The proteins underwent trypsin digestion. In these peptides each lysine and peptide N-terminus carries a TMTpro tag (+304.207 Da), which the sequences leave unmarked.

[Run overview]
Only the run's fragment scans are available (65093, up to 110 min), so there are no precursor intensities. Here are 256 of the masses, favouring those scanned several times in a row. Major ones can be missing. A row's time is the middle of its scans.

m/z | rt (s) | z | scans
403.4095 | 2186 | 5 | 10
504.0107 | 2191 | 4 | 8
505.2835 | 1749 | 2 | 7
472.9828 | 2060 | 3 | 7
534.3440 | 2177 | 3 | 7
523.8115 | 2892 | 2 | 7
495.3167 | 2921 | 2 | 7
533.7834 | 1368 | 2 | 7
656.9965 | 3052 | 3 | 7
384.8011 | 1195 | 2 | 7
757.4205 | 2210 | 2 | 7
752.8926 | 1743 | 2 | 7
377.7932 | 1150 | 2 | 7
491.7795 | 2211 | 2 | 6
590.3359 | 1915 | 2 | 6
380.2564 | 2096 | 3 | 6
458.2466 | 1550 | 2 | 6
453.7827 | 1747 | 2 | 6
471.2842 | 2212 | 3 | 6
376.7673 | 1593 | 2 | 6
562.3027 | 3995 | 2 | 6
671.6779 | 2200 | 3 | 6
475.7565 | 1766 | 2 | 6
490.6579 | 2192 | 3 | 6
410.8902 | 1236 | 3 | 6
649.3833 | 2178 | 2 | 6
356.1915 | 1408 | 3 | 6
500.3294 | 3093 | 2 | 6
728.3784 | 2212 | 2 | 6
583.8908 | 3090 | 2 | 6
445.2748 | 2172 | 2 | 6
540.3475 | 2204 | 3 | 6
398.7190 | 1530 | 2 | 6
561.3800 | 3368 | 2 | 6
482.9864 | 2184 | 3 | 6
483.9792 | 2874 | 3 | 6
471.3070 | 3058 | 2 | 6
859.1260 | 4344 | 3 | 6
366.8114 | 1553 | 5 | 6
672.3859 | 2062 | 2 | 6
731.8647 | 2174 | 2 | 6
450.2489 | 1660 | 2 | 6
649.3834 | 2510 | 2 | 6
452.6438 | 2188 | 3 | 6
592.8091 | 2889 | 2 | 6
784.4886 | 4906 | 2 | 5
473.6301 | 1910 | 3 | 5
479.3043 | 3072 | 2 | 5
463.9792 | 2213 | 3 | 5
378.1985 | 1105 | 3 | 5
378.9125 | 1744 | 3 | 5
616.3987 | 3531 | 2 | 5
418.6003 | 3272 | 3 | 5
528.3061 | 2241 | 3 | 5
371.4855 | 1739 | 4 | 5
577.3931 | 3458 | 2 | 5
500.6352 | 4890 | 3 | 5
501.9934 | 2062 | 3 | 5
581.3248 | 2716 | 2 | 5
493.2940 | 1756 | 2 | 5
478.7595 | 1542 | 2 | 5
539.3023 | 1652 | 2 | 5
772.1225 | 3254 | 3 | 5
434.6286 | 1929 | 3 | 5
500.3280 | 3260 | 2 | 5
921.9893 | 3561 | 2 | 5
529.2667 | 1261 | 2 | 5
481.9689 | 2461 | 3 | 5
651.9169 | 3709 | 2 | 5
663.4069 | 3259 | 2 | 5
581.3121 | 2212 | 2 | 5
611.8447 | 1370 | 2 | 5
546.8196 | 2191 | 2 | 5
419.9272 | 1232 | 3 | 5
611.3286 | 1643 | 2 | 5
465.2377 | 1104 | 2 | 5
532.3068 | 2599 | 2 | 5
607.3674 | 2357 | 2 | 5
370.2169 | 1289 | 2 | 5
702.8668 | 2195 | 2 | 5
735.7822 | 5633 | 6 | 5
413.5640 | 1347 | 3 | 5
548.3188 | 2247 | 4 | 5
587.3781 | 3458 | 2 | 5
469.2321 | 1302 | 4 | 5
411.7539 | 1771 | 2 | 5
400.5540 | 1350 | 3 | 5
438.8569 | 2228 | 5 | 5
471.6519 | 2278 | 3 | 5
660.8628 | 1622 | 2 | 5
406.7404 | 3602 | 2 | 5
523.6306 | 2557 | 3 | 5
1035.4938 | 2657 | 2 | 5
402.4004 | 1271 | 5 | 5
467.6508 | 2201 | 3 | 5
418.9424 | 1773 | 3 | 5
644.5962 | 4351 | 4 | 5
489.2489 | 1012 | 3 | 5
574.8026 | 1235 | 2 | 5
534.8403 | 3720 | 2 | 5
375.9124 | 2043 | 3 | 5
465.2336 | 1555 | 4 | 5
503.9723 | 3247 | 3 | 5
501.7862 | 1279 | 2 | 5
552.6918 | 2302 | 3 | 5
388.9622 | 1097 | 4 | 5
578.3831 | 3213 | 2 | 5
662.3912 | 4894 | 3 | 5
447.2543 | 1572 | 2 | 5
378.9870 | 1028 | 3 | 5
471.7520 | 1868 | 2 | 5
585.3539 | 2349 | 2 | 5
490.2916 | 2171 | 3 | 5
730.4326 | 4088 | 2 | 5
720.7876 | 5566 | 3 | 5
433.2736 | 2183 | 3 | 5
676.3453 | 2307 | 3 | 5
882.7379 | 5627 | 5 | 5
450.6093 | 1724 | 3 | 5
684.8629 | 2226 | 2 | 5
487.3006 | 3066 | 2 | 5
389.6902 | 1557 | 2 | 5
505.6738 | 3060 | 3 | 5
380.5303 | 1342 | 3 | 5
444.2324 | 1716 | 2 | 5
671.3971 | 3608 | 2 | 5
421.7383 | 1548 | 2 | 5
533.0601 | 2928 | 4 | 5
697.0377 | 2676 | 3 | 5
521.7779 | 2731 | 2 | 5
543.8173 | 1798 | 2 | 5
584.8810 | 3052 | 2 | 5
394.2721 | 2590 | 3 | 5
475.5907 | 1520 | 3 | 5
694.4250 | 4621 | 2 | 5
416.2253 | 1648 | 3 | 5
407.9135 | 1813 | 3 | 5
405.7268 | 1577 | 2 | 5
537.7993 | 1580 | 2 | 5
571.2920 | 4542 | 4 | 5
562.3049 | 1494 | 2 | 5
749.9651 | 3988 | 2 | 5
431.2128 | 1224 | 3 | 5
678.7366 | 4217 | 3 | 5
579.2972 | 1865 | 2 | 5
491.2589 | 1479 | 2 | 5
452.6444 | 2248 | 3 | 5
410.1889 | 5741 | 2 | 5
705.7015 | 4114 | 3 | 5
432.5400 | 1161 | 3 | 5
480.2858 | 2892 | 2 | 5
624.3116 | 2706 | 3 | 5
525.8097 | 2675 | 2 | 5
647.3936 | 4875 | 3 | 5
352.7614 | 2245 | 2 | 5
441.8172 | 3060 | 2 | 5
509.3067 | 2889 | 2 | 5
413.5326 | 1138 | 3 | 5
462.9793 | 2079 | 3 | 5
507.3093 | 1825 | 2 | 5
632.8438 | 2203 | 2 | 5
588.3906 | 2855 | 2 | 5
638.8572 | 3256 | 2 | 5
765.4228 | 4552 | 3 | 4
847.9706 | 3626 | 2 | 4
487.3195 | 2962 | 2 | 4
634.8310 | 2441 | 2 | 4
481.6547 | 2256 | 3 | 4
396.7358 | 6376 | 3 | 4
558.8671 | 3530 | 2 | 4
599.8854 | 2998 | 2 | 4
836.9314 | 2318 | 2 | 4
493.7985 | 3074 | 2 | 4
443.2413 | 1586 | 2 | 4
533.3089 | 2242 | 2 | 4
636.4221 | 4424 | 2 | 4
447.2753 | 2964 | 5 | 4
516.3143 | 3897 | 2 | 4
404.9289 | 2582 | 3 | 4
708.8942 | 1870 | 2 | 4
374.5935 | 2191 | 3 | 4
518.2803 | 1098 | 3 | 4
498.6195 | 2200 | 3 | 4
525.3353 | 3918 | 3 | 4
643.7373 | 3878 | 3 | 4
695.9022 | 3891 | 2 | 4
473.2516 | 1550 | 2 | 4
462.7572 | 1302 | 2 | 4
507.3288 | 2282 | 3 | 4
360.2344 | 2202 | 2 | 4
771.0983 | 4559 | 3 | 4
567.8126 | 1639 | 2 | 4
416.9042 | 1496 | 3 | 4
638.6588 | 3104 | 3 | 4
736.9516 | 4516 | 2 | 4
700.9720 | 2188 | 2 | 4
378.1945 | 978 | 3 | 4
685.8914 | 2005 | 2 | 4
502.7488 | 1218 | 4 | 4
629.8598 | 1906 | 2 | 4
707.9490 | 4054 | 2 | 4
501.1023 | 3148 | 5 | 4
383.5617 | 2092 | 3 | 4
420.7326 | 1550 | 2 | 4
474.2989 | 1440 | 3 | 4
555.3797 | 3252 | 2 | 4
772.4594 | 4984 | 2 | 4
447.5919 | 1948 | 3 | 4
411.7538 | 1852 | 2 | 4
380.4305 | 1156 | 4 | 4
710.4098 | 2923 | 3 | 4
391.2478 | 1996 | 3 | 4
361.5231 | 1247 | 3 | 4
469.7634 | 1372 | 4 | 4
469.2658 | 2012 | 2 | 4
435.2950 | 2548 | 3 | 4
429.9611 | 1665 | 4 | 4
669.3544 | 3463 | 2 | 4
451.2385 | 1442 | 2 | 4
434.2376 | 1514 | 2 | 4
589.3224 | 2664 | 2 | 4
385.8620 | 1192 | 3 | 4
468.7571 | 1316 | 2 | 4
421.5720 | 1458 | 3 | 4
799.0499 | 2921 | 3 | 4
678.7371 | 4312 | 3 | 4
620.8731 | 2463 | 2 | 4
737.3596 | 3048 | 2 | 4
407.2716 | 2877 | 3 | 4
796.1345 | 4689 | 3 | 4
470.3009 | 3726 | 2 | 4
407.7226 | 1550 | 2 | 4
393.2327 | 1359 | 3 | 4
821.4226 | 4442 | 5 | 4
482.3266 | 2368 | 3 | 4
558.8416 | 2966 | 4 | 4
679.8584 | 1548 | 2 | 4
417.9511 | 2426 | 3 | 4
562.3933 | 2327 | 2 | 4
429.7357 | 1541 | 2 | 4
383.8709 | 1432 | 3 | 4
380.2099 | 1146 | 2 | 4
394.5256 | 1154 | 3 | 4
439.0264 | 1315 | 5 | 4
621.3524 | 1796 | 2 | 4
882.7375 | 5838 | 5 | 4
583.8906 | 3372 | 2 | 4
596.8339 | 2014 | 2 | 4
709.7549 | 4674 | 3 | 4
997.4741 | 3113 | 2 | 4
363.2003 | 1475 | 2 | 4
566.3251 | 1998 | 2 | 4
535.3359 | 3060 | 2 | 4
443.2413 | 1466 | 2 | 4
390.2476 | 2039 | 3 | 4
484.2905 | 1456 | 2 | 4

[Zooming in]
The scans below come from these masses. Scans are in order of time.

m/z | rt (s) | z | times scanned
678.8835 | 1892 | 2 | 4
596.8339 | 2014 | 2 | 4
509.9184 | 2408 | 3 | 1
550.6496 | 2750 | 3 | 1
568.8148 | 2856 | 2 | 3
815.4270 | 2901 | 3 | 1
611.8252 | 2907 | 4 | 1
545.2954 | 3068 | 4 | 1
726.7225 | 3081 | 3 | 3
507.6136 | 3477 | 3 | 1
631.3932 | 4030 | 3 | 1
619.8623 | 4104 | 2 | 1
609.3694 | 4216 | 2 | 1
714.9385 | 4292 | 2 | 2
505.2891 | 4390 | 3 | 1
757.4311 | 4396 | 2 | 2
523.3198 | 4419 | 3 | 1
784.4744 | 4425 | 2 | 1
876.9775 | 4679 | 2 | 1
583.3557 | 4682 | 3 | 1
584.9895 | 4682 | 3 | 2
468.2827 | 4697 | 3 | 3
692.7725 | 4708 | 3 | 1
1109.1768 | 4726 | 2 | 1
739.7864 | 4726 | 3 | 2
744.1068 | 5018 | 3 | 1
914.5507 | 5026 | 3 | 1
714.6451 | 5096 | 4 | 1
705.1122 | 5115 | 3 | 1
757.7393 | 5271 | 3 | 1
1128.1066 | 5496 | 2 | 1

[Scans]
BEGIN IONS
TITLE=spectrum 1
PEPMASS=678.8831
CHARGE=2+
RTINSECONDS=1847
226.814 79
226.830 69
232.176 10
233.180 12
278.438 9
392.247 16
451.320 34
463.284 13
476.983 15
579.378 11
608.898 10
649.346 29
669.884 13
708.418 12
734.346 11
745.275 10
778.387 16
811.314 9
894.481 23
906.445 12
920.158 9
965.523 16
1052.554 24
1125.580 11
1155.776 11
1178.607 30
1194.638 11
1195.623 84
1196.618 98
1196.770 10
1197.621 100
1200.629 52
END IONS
Peak assignments:
392.247: b1
451.320: y1
463.284: b2
579.378: y2
649.346: b4
669.884: prec-H2O^2
708.418: y3
778.387: b5
894.481: y5
906.445: b6
965.523: y6
Putative peptide: SAGEEQK
Chance of being right: 0.98

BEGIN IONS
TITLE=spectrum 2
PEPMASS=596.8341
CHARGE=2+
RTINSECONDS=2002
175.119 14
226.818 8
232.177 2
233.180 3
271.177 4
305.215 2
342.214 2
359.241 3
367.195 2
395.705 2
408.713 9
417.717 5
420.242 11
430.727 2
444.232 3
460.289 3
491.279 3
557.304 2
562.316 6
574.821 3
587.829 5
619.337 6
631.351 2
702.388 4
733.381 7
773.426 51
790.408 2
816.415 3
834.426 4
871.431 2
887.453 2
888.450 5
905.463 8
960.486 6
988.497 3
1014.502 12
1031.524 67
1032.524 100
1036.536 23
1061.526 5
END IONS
Peak assignments:
175.119: y1
271.177: y2-NH3
305.215: whole tag
342.214: y3-NH3
359.241: y3
420.242: b1
460.289: y4
491.279: b2
557.304: y5-NH3
562.316: b3
587.829: prec-H2O^2
619.337: b4
631.351: y6
702.388: y7
733.381: b5
773.426: y8
816.415: b6-H2O
834.426: b6
887.453: b7-H2O
905.463: b7
Putative peptide: DAAGNTALR
Chance of being right: 0.99

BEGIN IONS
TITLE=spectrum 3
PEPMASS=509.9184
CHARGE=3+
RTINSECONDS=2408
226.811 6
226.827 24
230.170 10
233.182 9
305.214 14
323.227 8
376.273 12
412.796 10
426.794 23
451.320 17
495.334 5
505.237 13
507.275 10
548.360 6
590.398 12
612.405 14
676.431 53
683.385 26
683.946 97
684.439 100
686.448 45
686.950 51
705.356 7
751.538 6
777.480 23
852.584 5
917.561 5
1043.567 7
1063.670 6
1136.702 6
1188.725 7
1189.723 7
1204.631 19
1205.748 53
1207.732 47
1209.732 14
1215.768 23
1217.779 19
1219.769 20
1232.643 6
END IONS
Peak assignments:
305.214: whole tag
505.237: y5
507.275: b2
705.356: y7
Putative peptide: DSMGQSLSGGER
Chance of being right: 0.90

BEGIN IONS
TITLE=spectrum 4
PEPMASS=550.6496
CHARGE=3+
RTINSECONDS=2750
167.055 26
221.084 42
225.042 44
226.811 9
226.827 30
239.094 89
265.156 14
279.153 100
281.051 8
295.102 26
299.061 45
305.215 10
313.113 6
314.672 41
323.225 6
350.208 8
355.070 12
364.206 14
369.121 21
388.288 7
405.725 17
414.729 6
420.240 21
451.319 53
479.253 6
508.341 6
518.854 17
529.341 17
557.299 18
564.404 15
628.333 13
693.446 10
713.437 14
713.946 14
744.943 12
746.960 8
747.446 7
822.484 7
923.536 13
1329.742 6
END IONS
Peak assignments:
279.153: b2^2
305.215: whole tag
314.672: b3^2
364.206: b4^2
405.725: b5-H2O^2
414.729: b5^2
420.240: b1
451.319: y1
479.253: b6^2
557.299: b2
564.404: y2
628.333: b3
693.446: y3
822.484: y4
923.536: y5
Putative peptide: N[Deamidated]HAVTEEIK
Chance of being right: 0.99

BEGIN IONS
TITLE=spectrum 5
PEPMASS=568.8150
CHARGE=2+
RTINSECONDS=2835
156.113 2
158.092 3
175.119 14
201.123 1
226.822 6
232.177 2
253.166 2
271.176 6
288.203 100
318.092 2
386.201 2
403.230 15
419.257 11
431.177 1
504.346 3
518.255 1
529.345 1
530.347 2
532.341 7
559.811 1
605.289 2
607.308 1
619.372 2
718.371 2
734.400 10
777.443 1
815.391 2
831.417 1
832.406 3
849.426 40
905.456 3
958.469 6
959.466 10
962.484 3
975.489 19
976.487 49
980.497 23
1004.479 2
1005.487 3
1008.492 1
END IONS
Peak assignments:
158.092: y1-NH3
175.119: y1
201.123: internal IS
271.176: y2-NH3
288.203: y2
318.092: internal SDD
386.201: y3-NH3
403.230: y3
419.257: b1
431.177: internal ISDD
504.346: a2
518.255: y4
532.341: b2
559.811: prec-H2O^2
605.289: y5
619.372: b3
718.371: y6
734.400: b4
831.417: b5-H2O
832.406: b5-NH3
849.426: b5
Putative peptide: NISDDLR
Chance of being right: 0.99

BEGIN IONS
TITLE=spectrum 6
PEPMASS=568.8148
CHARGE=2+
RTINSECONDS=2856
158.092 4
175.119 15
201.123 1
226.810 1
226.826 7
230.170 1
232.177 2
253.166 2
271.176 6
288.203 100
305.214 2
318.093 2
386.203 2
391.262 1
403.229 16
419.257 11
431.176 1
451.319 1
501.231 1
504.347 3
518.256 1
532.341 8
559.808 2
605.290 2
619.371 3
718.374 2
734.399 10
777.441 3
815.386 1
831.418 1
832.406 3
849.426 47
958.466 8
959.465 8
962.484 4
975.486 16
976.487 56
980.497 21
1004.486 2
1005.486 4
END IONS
The same precursor as scan 5 and at about the same time. The peaks in common include scan 5's b4, b5, y1, y2, y3, y4, y5 and y6.
Peak assignments:
158.092: y1-NH3
175.119: y1
201.123: internal IS
271.176: y2-NH3
288.203: y2
305.214: whole tag
318.093: internal SDD
386.203: y3-NH3
391.262: a1
403.229: y3
419.257: b1
431.176: internal ISDD
501.231: y4-NH3
504.347: a2
518.256: y4
532.341: b2
559.808: prec-H2O^2
605.290: y5
619.371: b3
718.374: y6
734.399: b4
831.418: b5-H2O
832.406: b5-NH3
849.426: b5
Putative peptide: NISDDLR
Chance of being right: 0.99

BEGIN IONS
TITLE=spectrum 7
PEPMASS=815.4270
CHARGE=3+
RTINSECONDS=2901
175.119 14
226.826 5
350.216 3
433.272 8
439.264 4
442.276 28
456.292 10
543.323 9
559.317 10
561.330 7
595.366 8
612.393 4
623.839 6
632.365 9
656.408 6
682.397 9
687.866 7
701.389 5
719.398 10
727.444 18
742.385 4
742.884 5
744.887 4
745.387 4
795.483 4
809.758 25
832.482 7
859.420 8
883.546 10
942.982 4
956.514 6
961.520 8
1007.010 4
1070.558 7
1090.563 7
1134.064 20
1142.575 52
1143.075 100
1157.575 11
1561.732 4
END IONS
Peak assignments:
175.119: y1
350.216: y6^2
433.272: b1
442.276: y8^2
543.323: b2-H2O
561.330: b2
595.366: y5-NH3
612.393: y5
632.365: b3
682.397: y6-NH3
701.389: b4-H2O
719.398: b4
742.385: y13^2
742.884: y13^2+i
795.483: y7-NH3
809.758: prec-NH3^3
832.482: b5
883.546: y8
961.520: b6
1090.563: b7
1561.732: b11
Putative peptide: QQASLEEQNNDALSPAIRR
Chance of being right: 0.90

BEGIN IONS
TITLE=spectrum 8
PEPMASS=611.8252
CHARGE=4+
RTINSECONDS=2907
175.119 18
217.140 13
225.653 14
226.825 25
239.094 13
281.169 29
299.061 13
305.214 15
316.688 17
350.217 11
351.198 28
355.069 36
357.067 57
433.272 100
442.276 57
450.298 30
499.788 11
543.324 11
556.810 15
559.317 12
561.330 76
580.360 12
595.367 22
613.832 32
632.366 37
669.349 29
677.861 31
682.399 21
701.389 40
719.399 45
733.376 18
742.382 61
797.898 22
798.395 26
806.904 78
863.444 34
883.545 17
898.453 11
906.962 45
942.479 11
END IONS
Same neutral mass as scan 7, in a different charge state and at about the same time. The peaks in common include scan 7's b2, b3, b4, y1, y6^2, y8, y8^2 and y13^2.
Peak assignments:
175.119: y1
305.214: whole tag
350.217: y6^2
433.272: b1
442.276: y8^2
499.788: y9^2
543.324: b2-H2O
556.810: y10^2
561.330: b2
595.367: y5-NH3
613.832: y11^2
632.366: b3
669.349: y12-NH3^2
677.861: y12^2
682.399: y6-NH3
701.389: b4-H2O
719.399: b4
733.376: y13-H2O^2
742.382: y13^2
797.898: y14-H2O^2
798.395: y14-NH3^2
806.904: y14^2
863.444: y15^2
883.545: y8
898.453: y16-NH3^2
906.962: y16^2
942.479: y17^2
Putative peptide: QQASLEEQNNDALSPAIRR
Chance of being right: 0.99

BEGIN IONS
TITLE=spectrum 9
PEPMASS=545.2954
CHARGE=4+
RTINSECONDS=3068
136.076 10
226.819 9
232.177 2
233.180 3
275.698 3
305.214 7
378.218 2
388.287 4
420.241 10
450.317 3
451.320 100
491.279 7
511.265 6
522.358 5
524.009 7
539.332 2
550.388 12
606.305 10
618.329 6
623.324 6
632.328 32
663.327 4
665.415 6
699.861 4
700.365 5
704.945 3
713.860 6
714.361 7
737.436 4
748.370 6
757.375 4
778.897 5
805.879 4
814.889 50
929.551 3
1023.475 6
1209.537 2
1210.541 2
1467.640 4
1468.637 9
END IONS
Peak assignments:
136.076: immonium Y
275.698: y2^2
305.214: whole tag
420.241: b1
451.320: y1
491.279: b2
511.265: b7^2
550.388: y2
606.305: b3
623.324: b9-H2O^2
632.328: b9^2
663.327: b4
665.415: y3
713.860: b10^2
714.361: b10^2+i
748.370: b11-H2O^2
757.375: b11^2
805.879: b12-H2O^2
814.889: b12^2
Putative peptide: DADGTTRLEYSDVK
Chance of being right: 0.99

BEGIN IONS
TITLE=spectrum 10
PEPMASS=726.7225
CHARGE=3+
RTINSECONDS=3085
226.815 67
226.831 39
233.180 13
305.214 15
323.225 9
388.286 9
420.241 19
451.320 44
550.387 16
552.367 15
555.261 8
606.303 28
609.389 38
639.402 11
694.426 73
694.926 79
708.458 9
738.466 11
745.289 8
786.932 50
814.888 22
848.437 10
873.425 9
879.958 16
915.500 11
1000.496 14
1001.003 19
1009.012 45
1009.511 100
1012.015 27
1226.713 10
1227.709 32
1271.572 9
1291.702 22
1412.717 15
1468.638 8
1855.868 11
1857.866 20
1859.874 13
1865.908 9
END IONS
The same neutral mass as scan 9, in a different charge state and at about the same time. Recurring here: scan 9's b1, b3, b12^2, y1 and y2.
Peak assignments:
305.214: whole tag
420.241: b1
451.320: y1
550.387: y2
606.303: b3
786.932: y11^2
814.888: b12^2
879.958: y13^2
915.500: y5
Putative peptide: DADGTTRLEYSDVK
Chance of being right: 0.90

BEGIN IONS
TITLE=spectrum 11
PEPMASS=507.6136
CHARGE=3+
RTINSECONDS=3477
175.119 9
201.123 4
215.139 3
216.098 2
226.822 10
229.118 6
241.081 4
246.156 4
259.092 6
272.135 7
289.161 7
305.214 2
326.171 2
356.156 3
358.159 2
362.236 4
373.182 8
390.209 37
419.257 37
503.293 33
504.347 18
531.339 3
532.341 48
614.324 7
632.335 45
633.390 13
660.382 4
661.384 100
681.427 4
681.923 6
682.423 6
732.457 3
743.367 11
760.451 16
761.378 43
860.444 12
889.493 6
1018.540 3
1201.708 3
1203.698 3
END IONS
Peak assignments:
175.119: y1
201.123: internal EV-CO
215.139: internal IT
216.098: internal TN
229.118: internal EV
241.081: internal EE-H2O
259.092: internal EE
272.135: y2-NH3
289.161: y2
305.214: whole tag
358.159: internal EVE
362.236: b1
373.182: y3-NH3
390.209: y3
419.257: b2
503.293: y4
504.347: a3
532.341: b3
614.324: y5-H2O
632.335: y5
633.390: a4
661.384: b4
732.457: a5
743.367: y6-H2O
760.451: b5
761.378: y6
860.444: y7
889.493: b6
1018.540: b7
Putative peptide: GGLEVEEITNR
Chance of being right: 0.99

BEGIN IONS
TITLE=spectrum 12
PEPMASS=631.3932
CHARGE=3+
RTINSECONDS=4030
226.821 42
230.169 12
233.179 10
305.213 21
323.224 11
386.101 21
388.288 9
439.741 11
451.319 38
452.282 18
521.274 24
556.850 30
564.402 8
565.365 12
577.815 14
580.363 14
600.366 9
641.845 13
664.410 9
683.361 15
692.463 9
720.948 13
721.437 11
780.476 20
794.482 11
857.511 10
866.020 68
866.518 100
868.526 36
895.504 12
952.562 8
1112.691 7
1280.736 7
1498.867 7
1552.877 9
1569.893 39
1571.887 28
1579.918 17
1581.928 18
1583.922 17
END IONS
Peak assignments:
305.213: whole tag
439.741: y5-NH3^2
451.319: y1
452.282: b1
556.850: b4^2
565.365: b2
580.363: y2
600.366: b5^2
664.410: y6^2
720.948: y7^2
780.476: y4
895.504: y5
1112.691: b4
Putative peptide: FLKDSIEK
Chance of being right: 0.99

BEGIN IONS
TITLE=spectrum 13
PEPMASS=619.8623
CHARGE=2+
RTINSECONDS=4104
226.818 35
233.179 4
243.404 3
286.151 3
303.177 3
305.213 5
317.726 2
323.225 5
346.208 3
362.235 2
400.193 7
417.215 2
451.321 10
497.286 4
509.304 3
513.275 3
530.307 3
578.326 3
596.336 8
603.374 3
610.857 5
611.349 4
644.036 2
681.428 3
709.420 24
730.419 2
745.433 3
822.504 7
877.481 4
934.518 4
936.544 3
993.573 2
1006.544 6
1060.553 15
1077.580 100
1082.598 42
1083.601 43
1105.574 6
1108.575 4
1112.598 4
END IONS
Peak assignments:
286.151: y3-NH3
303.177: y3
305.213: whole tag
362.235: b1
400.193: y4-NH3
417.215: y4
509.304: b2
513.275: y5-NH3
530.307: y5
578.326: b3-H2O
596.336: b3
610.857: prec-H2O^2
611.349: prec-NH3^2
681.428: a4
709.420: b4
730.419: y7
822.504: b5
877.481: y8
936.544: b6
993.573: b7
Putative peptide: GFSLLNGAR
Chance of being right: 0.99

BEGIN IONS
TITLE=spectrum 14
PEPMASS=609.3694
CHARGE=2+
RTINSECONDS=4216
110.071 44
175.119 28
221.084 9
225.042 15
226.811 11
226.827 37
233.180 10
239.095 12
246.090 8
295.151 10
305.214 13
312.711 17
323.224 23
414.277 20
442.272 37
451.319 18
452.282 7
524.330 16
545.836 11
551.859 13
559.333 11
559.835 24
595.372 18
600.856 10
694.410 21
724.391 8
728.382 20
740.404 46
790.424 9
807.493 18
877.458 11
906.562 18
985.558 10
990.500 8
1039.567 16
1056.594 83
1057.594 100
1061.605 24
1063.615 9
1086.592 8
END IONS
Peak assignments:
110.071: immonium H
175.119: y1
295.151: y2-NH3
305.214: whole tag
452.282: b1
524.330: y4
600.856: prec-NH3^2
694.410: b3
807.493: b4
906.562: b5
Putative peptide: FLELVHR
Chance of being right: 0.98

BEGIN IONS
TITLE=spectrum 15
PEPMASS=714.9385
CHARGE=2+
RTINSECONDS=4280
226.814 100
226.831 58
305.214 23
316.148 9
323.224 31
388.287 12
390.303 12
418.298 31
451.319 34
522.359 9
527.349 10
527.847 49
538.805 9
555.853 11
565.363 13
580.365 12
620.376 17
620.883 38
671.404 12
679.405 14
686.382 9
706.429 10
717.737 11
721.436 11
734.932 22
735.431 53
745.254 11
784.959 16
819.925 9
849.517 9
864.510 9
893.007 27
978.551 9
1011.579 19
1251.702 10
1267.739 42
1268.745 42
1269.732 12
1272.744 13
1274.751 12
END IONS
Peak assignments:
305.214: whole tag
390.303: a1
418.298: b1
451.319: y1
565.363: b2
580.365: y2
679.405: b3
706.429: prec-NH3^2
849.517: b5
864.510: y5
978.551: b6
1011.579: y6
Putative peptide: IFNGIQ[Deamidated]K
Chance of being right: 0.98

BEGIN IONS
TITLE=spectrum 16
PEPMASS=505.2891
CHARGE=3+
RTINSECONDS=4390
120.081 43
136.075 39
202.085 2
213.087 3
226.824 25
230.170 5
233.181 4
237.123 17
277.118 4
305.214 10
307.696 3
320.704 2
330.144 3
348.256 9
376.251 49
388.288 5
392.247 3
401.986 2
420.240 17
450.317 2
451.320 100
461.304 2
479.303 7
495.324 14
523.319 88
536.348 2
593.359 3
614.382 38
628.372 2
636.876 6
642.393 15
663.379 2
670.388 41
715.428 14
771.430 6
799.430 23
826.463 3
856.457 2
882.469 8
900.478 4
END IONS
Peak assignments:
120.081: immonium F
136.075: immonium Y
277.118: internal FE
305.214: whole tag
307.696: y2^2
348.256: a1
376.251: b1
451.320: y1
495.324: a2
523.319: b2
614.382: y2
642.393: a3
670.388: b3
715.428: y3
771.430: a4
799.430: b4
826.463: y4-H2O
882.469: b5-H2O
900.478: b5
Putative peptide: AFFETYK
Chance of being right: 0.99

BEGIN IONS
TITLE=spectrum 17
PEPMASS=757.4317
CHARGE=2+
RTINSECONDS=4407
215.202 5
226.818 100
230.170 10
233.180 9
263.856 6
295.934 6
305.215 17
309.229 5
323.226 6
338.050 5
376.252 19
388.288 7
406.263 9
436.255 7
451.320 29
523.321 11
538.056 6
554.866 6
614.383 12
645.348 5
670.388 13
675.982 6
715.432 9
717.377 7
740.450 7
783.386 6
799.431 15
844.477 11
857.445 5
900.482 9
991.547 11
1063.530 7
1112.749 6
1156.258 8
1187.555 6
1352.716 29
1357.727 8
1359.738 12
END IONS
Same neutral mass as scan 16, at another charge and at about the same time. The peaks in common include scan 16's b1, b2, b3, b4, b5, y1, y2 and y3.
Peak assignments:
305.215: whole tag
376.252: b1
451.320: y1
523.321: b2
614.383: y2
670.388: b3
715.432: y3
799.431: b4
844.477: y4
900.482: b5
991.547: y5
Putative peptide: AFFETYK
Chance of being right: 0.99

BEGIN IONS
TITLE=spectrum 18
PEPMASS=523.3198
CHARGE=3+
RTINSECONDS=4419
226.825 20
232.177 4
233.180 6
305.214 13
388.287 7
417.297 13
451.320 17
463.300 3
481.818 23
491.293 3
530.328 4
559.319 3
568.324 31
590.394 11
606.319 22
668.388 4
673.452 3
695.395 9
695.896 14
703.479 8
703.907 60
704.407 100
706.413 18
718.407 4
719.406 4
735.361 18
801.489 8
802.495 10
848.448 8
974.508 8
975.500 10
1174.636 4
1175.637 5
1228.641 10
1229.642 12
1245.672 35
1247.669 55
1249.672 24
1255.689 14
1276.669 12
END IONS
Peak assignments:
305.214: whole tag
417.297: y4^2
451.320: y1
463.300: a1
481.818: y5^2
491.293: b1
530.328: y6-H2O^2
559.319: b6^2
590.394: y2-NH3
606.319: b2
703.479: y3-NH3
735.361: b3
848.448: b4
Putative peptide: WDELLRK
Chance of being right: 0.99

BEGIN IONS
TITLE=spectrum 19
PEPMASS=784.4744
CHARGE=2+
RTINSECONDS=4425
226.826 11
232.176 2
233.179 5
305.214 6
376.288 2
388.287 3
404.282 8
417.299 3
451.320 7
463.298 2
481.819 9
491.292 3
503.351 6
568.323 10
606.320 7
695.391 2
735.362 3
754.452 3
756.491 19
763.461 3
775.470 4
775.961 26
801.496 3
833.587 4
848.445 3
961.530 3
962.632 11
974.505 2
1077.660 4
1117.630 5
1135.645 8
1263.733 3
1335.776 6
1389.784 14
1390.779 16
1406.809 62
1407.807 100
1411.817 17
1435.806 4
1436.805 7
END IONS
Same neutral mass as scan 18, in a different charge state and at about the same time. The peaks in common include scan 18's b1, b2, b3, b4, y1, y4^2 and y5^2.
Peak assignments:
305.214: whole tag
417.299: y4^2
451.320: y1
463.298: a1
481.819: y5^2
491.292: b1
606.320: b2
735.362: b3
775.470: prec-H2O^2
775.961: prec-NH3^2
833.587: y4
848.445: b4
961.530: b5
962.632: y5
1077.660: y6
1117.630: b6
Putative peptide: WDELLRK
Chance of being right: 0.99

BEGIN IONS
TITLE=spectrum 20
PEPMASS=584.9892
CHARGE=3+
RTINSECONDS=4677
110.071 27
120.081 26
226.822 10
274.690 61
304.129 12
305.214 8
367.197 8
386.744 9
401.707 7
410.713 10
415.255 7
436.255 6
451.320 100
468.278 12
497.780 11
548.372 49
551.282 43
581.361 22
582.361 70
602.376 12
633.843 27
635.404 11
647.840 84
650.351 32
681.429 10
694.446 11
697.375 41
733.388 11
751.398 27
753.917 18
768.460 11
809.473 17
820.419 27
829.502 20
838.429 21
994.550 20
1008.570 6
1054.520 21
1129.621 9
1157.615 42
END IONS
Peak assignments:
120.081: immonium F
305.214: whole tag
436.255: b1
451.320: y1
551.282: b2
582.361: y2
650.351: b3
681.429: y3
733.388: b4-H2O
751.398: b4
768.460: y4
820.419: b5-H2O
838.429: b5
1054.520: b7-H2O
Putative peptide: MDVTSFSVMK
Chance of being right: 0.99
Likely also present: YLLDQGYHVIPVSPK [z=4] - y2 548.372, b2 581.361, y3 635.404, b3 694.446, b4 809.473, b6 994.550, b7 1157.615

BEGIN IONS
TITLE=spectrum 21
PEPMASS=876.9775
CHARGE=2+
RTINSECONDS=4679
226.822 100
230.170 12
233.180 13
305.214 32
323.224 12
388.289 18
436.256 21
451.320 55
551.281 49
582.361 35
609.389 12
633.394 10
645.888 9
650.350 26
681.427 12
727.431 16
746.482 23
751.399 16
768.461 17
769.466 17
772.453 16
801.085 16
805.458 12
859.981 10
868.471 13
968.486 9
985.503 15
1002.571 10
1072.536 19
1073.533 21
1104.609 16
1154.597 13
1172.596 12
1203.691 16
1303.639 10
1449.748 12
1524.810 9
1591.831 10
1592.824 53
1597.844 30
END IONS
Same neutral mass as scan 20, in a different charge state and at about the same time. Recurring here: that scan's b1, b2, b3, b4, y1, y2, y3 and y4.
Peak assignments:
305.214: whole tag
436.256: b1
451.320: y1
551.281: b2
582.361: y2
650.350: b3
681.427: y3
751.399: b4
768.461: y4
769.466: y4+i
868.471: prec-NH3^2
985.503: b6
1002.571: y6
1072.536: b7
1073.533: b7+i
Putative peptide: MDVTSFSVMK
Chance of being right: 0.99

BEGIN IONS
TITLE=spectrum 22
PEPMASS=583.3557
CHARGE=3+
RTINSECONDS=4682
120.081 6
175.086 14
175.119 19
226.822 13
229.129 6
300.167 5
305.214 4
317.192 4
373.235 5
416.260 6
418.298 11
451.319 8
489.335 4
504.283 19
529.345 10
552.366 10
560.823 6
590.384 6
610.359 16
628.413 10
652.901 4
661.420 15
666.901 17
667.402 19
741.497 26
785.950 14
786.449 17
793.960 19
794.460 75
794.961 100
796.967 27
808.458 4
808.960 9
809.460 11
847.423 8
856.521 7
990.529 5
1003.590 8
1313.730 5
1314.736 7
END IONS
Peak assignments:
120.081: immonium F
175.119: y1
229.129: y2-NH3
300.167: y3-NH3
305.214: whole tag
317.192: y3
373.235: b4^2
416.260: y4
418.298: b1
504.283: b6^2
529.345: y5
560.823: b7^2
610.359: b8^2
628.413: y6
666.901: b9^2
667.402: b9^2+i
741.497: y7
856.521: y8
990.529: b6-NH3
1003.590: y9
1313.730: y12-NH3
1314.736: y12-NH3+i
Putative peptide: IGNRFDLVLVAAR
Chance of being right: 0.99

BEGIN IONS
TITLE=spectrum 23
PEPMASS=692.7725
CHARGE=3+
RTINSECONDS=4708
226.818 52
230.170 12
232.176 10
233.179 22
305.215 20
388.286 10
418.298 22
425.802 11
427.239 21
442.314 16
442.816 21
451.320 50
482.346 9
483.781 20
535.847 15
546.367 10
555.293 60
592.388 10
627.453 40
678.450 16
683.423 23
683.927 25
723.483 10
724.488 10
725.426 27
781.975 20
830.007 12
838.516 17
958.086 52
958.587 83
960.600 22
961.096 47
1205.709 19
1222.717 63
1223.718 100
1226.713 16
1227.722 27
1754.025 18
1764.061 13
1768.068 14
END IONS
Peak assignments:
305.215: whole tag
418.298: b1
425.802: b2^2
482.346: b3^2
546.367: b4^2
627.453: y5
725.426: b7^2
781.975: b8^2
830.007: y11^2
838.516: b9^2
1226.713: y10
Putative peptide: IKIQNEDLIILR
Chance of being right: 0.99

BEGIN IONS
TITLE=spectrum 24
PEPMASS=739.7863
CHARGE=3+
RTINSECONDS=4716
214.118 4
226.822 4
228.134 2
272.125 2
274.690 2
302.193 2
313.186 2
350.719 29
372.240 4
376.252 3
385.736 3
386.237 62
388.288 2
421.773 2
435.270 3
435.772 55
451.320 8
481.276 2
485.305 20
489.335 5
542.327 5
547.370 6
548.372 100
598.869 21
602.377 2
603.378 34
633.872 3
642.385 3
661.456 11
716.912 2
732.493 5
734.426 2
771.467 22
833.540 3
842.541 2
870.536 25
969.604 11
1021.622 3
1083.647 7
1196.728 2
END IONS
Peak assignments:
214.118: internal VN
228.134: internal IN
274.690: y2^2
313.186: internal VVN
376.252: b1
451.320: y1
481.276: internal PAVVN
489.335: b2
548.372: y2
603.378: b3
661.456: y3
732.493: y4
771.467: b5
833.540: y5
842.541: a6
870.536: b6
969.604: b7
1021.622: y7
1083.647: b8
1196.728: b9
Putative peptide: AINPAVVNISTTAIPK
Chance of being right: 0.99

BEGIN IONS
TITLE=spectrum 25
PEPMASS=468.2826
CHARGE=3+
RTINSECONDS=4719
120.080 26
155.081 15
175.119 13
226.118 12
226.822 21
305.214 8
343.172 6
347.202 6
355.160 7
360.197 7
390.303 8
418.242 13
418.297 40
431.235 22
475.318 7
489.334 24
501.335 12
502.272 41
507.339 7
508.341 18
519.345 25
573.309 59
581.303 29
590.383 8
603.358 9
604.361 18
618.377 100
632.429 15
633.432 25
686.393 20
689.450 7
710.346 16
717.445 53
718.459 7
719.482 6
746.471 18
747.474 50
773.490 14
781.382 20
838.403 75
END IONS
Peak assignments:
175.119: y1
305.214: whole tag
343.172: y3-NH3
360.197: y3
390.303: a1
418.297: b1
431.235: y4
489.334: b2
502.272: y5
573.309: y6
590.383: a3
618.377: b3
686.393: y7
689.450: a4
717.445: b4
Putative peptide: LAEVLAAANAR
Chance of being right: 0.99

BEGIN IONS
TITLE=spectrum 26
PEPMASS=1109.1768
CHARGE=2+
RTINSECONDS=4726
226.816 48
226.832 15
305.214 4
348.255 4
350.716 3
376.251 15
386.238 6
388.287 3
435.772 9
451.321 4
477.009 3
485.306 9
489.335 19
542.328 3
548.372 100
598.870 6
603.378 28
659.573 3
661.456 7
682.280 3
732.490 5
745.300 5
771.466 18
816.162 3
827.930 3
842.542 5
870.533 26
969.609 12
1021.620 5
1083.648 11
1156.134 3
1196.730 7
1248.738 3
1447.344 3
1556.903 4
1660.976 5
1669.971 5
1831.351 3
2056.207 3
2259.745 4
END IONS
Same neutral mass as scan 24, at another charge and at about the same time. Recurring here: that scan's b7, b8, b9, y1, y2, y3, y4 and y7.
Peak assignments:
305.214: whole tag
348.255: a1
376.251: b1
451.321: y1
489.335: b2
548.372: y2
603.378: b3
661.456: y3
732.490: y4
771.466: b5
842.542: a6
870.533: b6
969.609: b7
1021.620: y7
1083.648: b8
1196.730: b9
1248.738: y9
1556.903: b13
1669.971: b14
Putative peptide: AINPAVVNISTTAIPK
Chance of being right: 0.99

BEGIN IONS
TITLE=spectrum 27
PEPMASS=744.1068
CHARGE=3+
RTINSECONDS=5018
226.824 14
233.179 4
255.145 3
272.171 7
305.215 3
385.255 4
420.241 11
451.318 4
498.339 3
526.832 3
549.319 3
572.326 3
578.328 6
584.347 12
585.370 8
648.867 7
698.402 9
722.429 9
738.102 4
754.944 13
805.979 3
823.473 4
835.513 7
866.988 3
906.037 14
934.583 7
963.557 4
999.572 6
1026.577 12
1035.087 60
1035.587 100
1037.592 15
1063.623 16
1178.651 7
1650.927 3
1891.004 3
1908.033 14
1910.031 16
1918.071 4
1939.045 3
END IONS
Peak assignments:
255.145: y2-NH3
272.171: y2
305.215: whole tag
385.255: y3
420.241: b1
498.339: y4
526.832: b4^2
584.347: b5^2
585.370: y5
648.867: b6^2
698.402: b7^2
722.429: y6
738.102: prec-H2O^3
754.944: b8^2
805.979: y11^2
823.473: b9^2
835.513: y7
866.988: b10^2
906.037: y13^2
934.583: y8
1063.623: y9
1178.651: y10
Putative peptide: DSLKDEVLHSLLPR
Chance of being right: 0.99

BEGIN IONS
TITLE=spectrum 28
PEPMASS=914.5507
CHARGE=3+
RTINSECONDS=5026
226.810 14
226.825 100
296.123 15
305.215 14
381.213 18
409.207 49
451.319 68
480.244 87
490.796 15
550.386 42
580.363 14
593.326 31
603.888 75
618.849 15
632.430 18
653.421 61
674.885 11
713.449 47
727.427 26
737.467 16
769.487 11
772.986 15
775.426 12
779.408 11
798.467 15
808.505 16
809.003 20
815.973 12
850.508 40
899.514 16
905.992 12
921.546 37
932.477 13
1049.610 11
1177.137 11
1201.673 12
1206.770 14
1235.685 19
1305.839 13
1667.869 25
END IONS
Peak assignments:
305.215: whole tag
451.319: y1
580.363: y2
603.888: b5^2
653.421: b6^2
727.427: y3
737.467: b8^2
772.986: b9^2
798.467: y4
808.505: b10^2
809.003: b10^2+i
899.514: y5
1206.770: b5
1305.839: b6
Putative peptide: KLNIEVPAAAVQTAFQ[Deamidated]K
Chance of being right: 0.99

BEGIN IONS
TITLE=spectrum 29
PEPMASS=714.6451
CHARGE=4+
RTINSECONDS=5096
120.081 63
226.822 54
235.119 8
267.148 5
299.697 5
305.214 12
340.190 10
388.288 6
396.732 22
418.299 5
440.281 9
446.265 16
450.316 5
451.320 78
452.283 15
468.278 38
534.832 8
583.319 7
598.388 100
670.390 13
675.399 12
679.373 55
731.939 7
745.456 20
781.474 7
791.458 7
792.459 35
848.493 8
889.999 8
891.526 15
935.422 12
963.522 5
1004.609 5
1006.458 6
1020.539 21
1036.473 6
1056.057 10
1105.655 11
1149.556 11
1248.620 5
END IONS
Peak assignments:
120.081: immonium F
235.119: internal PH
299.697: y2^2
305.214: whole tag
440.281: a1
451.320: y1
468.278: b1
598.388: y2
670.390: b9^2
679.373: b3
745.456: y3
792.459: b4
889.999: b14-NH3^2
891.526: b5
1004.609: b6
1020.539: b16^2
1056.057: b17^2
1105.655: b7
Putative peptide: YPNLVLTPHIGANTEDAFFK
Chance of being right: 0.99

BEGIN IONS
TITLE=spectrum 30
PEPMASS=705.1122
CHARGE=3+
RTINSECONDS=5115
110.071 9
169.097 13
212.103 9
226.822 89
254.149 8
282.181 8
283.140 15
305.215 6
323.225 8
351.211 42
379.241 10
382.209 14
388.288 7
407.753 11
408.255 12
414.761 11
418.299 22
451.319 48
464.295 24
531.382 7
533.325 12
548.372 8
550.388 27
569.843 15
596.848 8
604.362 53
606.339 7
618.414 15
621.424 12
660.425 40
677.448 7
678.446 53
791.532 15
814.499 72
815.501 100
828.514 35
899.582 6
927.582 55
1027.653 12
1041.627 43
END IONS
Peak assignments:
282.181: internal PAL
283.140: internal NPA
305.215: whole tag
382.209: internal PAVN
418.299: b1
451.319: y1
531.382: b2
550.388: y2
621.424: y3
660.425: b3
678.446: y4
791.532: y5
828.514: b5
899.582: a6
927.582: b6
1041.627: b7
Putative peptide: IIEPAVNPALIGAVK
Chance of being right: 0.99

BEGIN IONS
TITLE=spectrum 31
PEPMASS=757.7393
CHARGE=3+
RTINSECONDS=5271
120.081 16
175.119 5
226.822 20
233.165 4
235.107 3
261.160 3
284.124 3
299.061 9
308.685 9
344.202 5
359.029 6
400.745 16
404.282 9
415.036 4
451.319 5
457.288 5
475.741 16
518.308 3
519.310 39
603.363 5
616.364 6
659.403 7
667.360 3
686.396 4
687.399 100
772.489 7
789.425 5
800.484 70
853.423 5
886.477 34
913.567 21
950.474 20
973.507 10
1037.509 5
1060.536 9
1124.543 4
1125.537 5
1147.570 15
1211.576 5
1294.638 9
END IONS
Peak assignments:
120.081: immonium F
175.119: y1
233.165: internal LF-CO
235.107: internal FS
261.160: internal LF
284.124: internal DPA
404.282: b1
475.741: y8^2
519.310: b2
603.363: y5-CH4SO
616.364: b3
659.403: a4
667.360: y5
687.399: b4
772.489: a5
789.425: y7-CH4SO
800.484: b5
853.423: y7
886.477: y8-CH4SO
913.567: b6
950.474: y8
973.507: y9-CH4SO
1037.509: y9
1060.536: y10-CH4SO
1124.543: y10
1125.537: y10+i
1147.570: y11-CH4SO
1211.576: y11
1294.638: y12-CH4SO
Putative peptide: VDPAILFSSSPGEM[Oxidation]FVVR
Chance of being right: 0.99

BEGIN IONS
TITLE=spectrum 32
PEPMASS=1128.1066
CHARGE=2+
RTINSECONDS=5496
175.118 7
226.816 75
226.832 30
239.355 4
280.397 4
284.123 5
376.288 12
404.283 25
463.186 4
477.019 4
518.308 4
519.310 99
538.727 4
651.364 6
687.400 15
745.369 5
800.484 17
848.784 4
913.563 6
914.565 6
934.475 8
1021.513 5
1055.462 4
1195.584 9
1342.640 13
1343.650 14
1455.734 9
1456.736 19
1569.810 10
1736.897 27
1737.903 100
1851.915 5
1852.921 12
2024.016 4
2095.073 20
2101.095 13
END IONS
Compared with scan 31, the neutral mass is about 16.00 Da lighter. The peaks in common include scan 31's b1, b2, b4, b5, b6 and y1. Moved by the same mass: scan 31's y5 to 651.364, y8 to 934.475, y9 to 1021.513, y11 to 1195.584.
Peak assignments:
175.118: y1
284.123: internal DPA
376.288: a1
404.283: b1
519.310: b2
651.364: y5
687.400: b4
800.484: b5
913.563: b6
914.565: b6+i
934.475: y8
1021.513: y9
1195.584: y11
1342.640: y12
1343.650: y12+i
1455.734: y13
1736.897: y16
1851.915: y17
Putative peptide: VDPAILFSSSPGEMFVVR
Chance of being right: 0.99

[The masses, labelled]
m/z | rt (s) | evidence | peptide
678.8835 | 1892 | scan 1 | SAGEEQK
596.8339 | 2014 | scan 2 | DAAGNTALR
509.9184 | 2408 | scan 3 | DSMGQSLSGGER
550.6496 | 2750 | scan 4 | N[Deamidated]HAVTEEIK
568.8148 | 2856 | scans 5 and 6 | NISDDLR
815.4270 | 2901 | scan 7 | QQASLEEQNNDALSPAIRR
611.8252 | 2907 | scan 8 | QQASLEEQNNDALSPAIRR
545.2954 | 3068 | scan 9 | DADGTTRLEYSDVK
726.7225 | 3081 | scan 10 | DADGTTRLEYSDVK
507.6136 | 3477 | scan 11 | GGLEVEEITNR
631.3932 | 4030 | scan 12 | FLKDSIEK
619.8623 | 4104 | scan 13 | GFSLLNGAR
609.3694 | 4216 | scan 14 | FLELVHR
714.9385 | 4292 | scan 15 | IFNGIQ[Deamidated]K
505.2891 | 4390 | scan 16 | AFFETYK
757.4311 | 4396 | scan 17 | AFFETYK
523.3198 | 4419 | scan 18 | WDELLRK
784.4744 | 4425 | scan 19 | WDELLRK
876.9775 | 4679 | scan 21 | MDVTSFSVMK
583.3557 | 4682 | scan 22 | IGNRFDLVLVAAR
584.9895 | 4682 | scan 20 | MDVTSFSVMK
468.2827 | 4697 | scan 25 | LAEVLAAANAR
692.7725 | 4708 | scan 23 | IKIQNEDLIILR
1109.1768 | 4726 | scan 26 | AINPAVVNISTTAIPK
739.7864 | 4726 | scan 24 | AINPAVVNISTTAIPK
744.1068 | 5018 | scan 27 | DSLKDEVLHSLLPR
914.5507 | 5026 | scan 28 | KLNIEVPAAAVQTAFQ[Deamidated]K
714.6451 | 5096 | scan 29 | YPNLVLTPHIGANTEDAFFK
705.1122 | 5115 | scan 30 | IIEPAVNPALIGAVK
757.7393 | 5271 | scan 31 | VDPAILFSSSPGEM[Oxidation]FVVR
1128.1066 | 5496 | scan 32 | VDPAILFSSSPGEMFVVR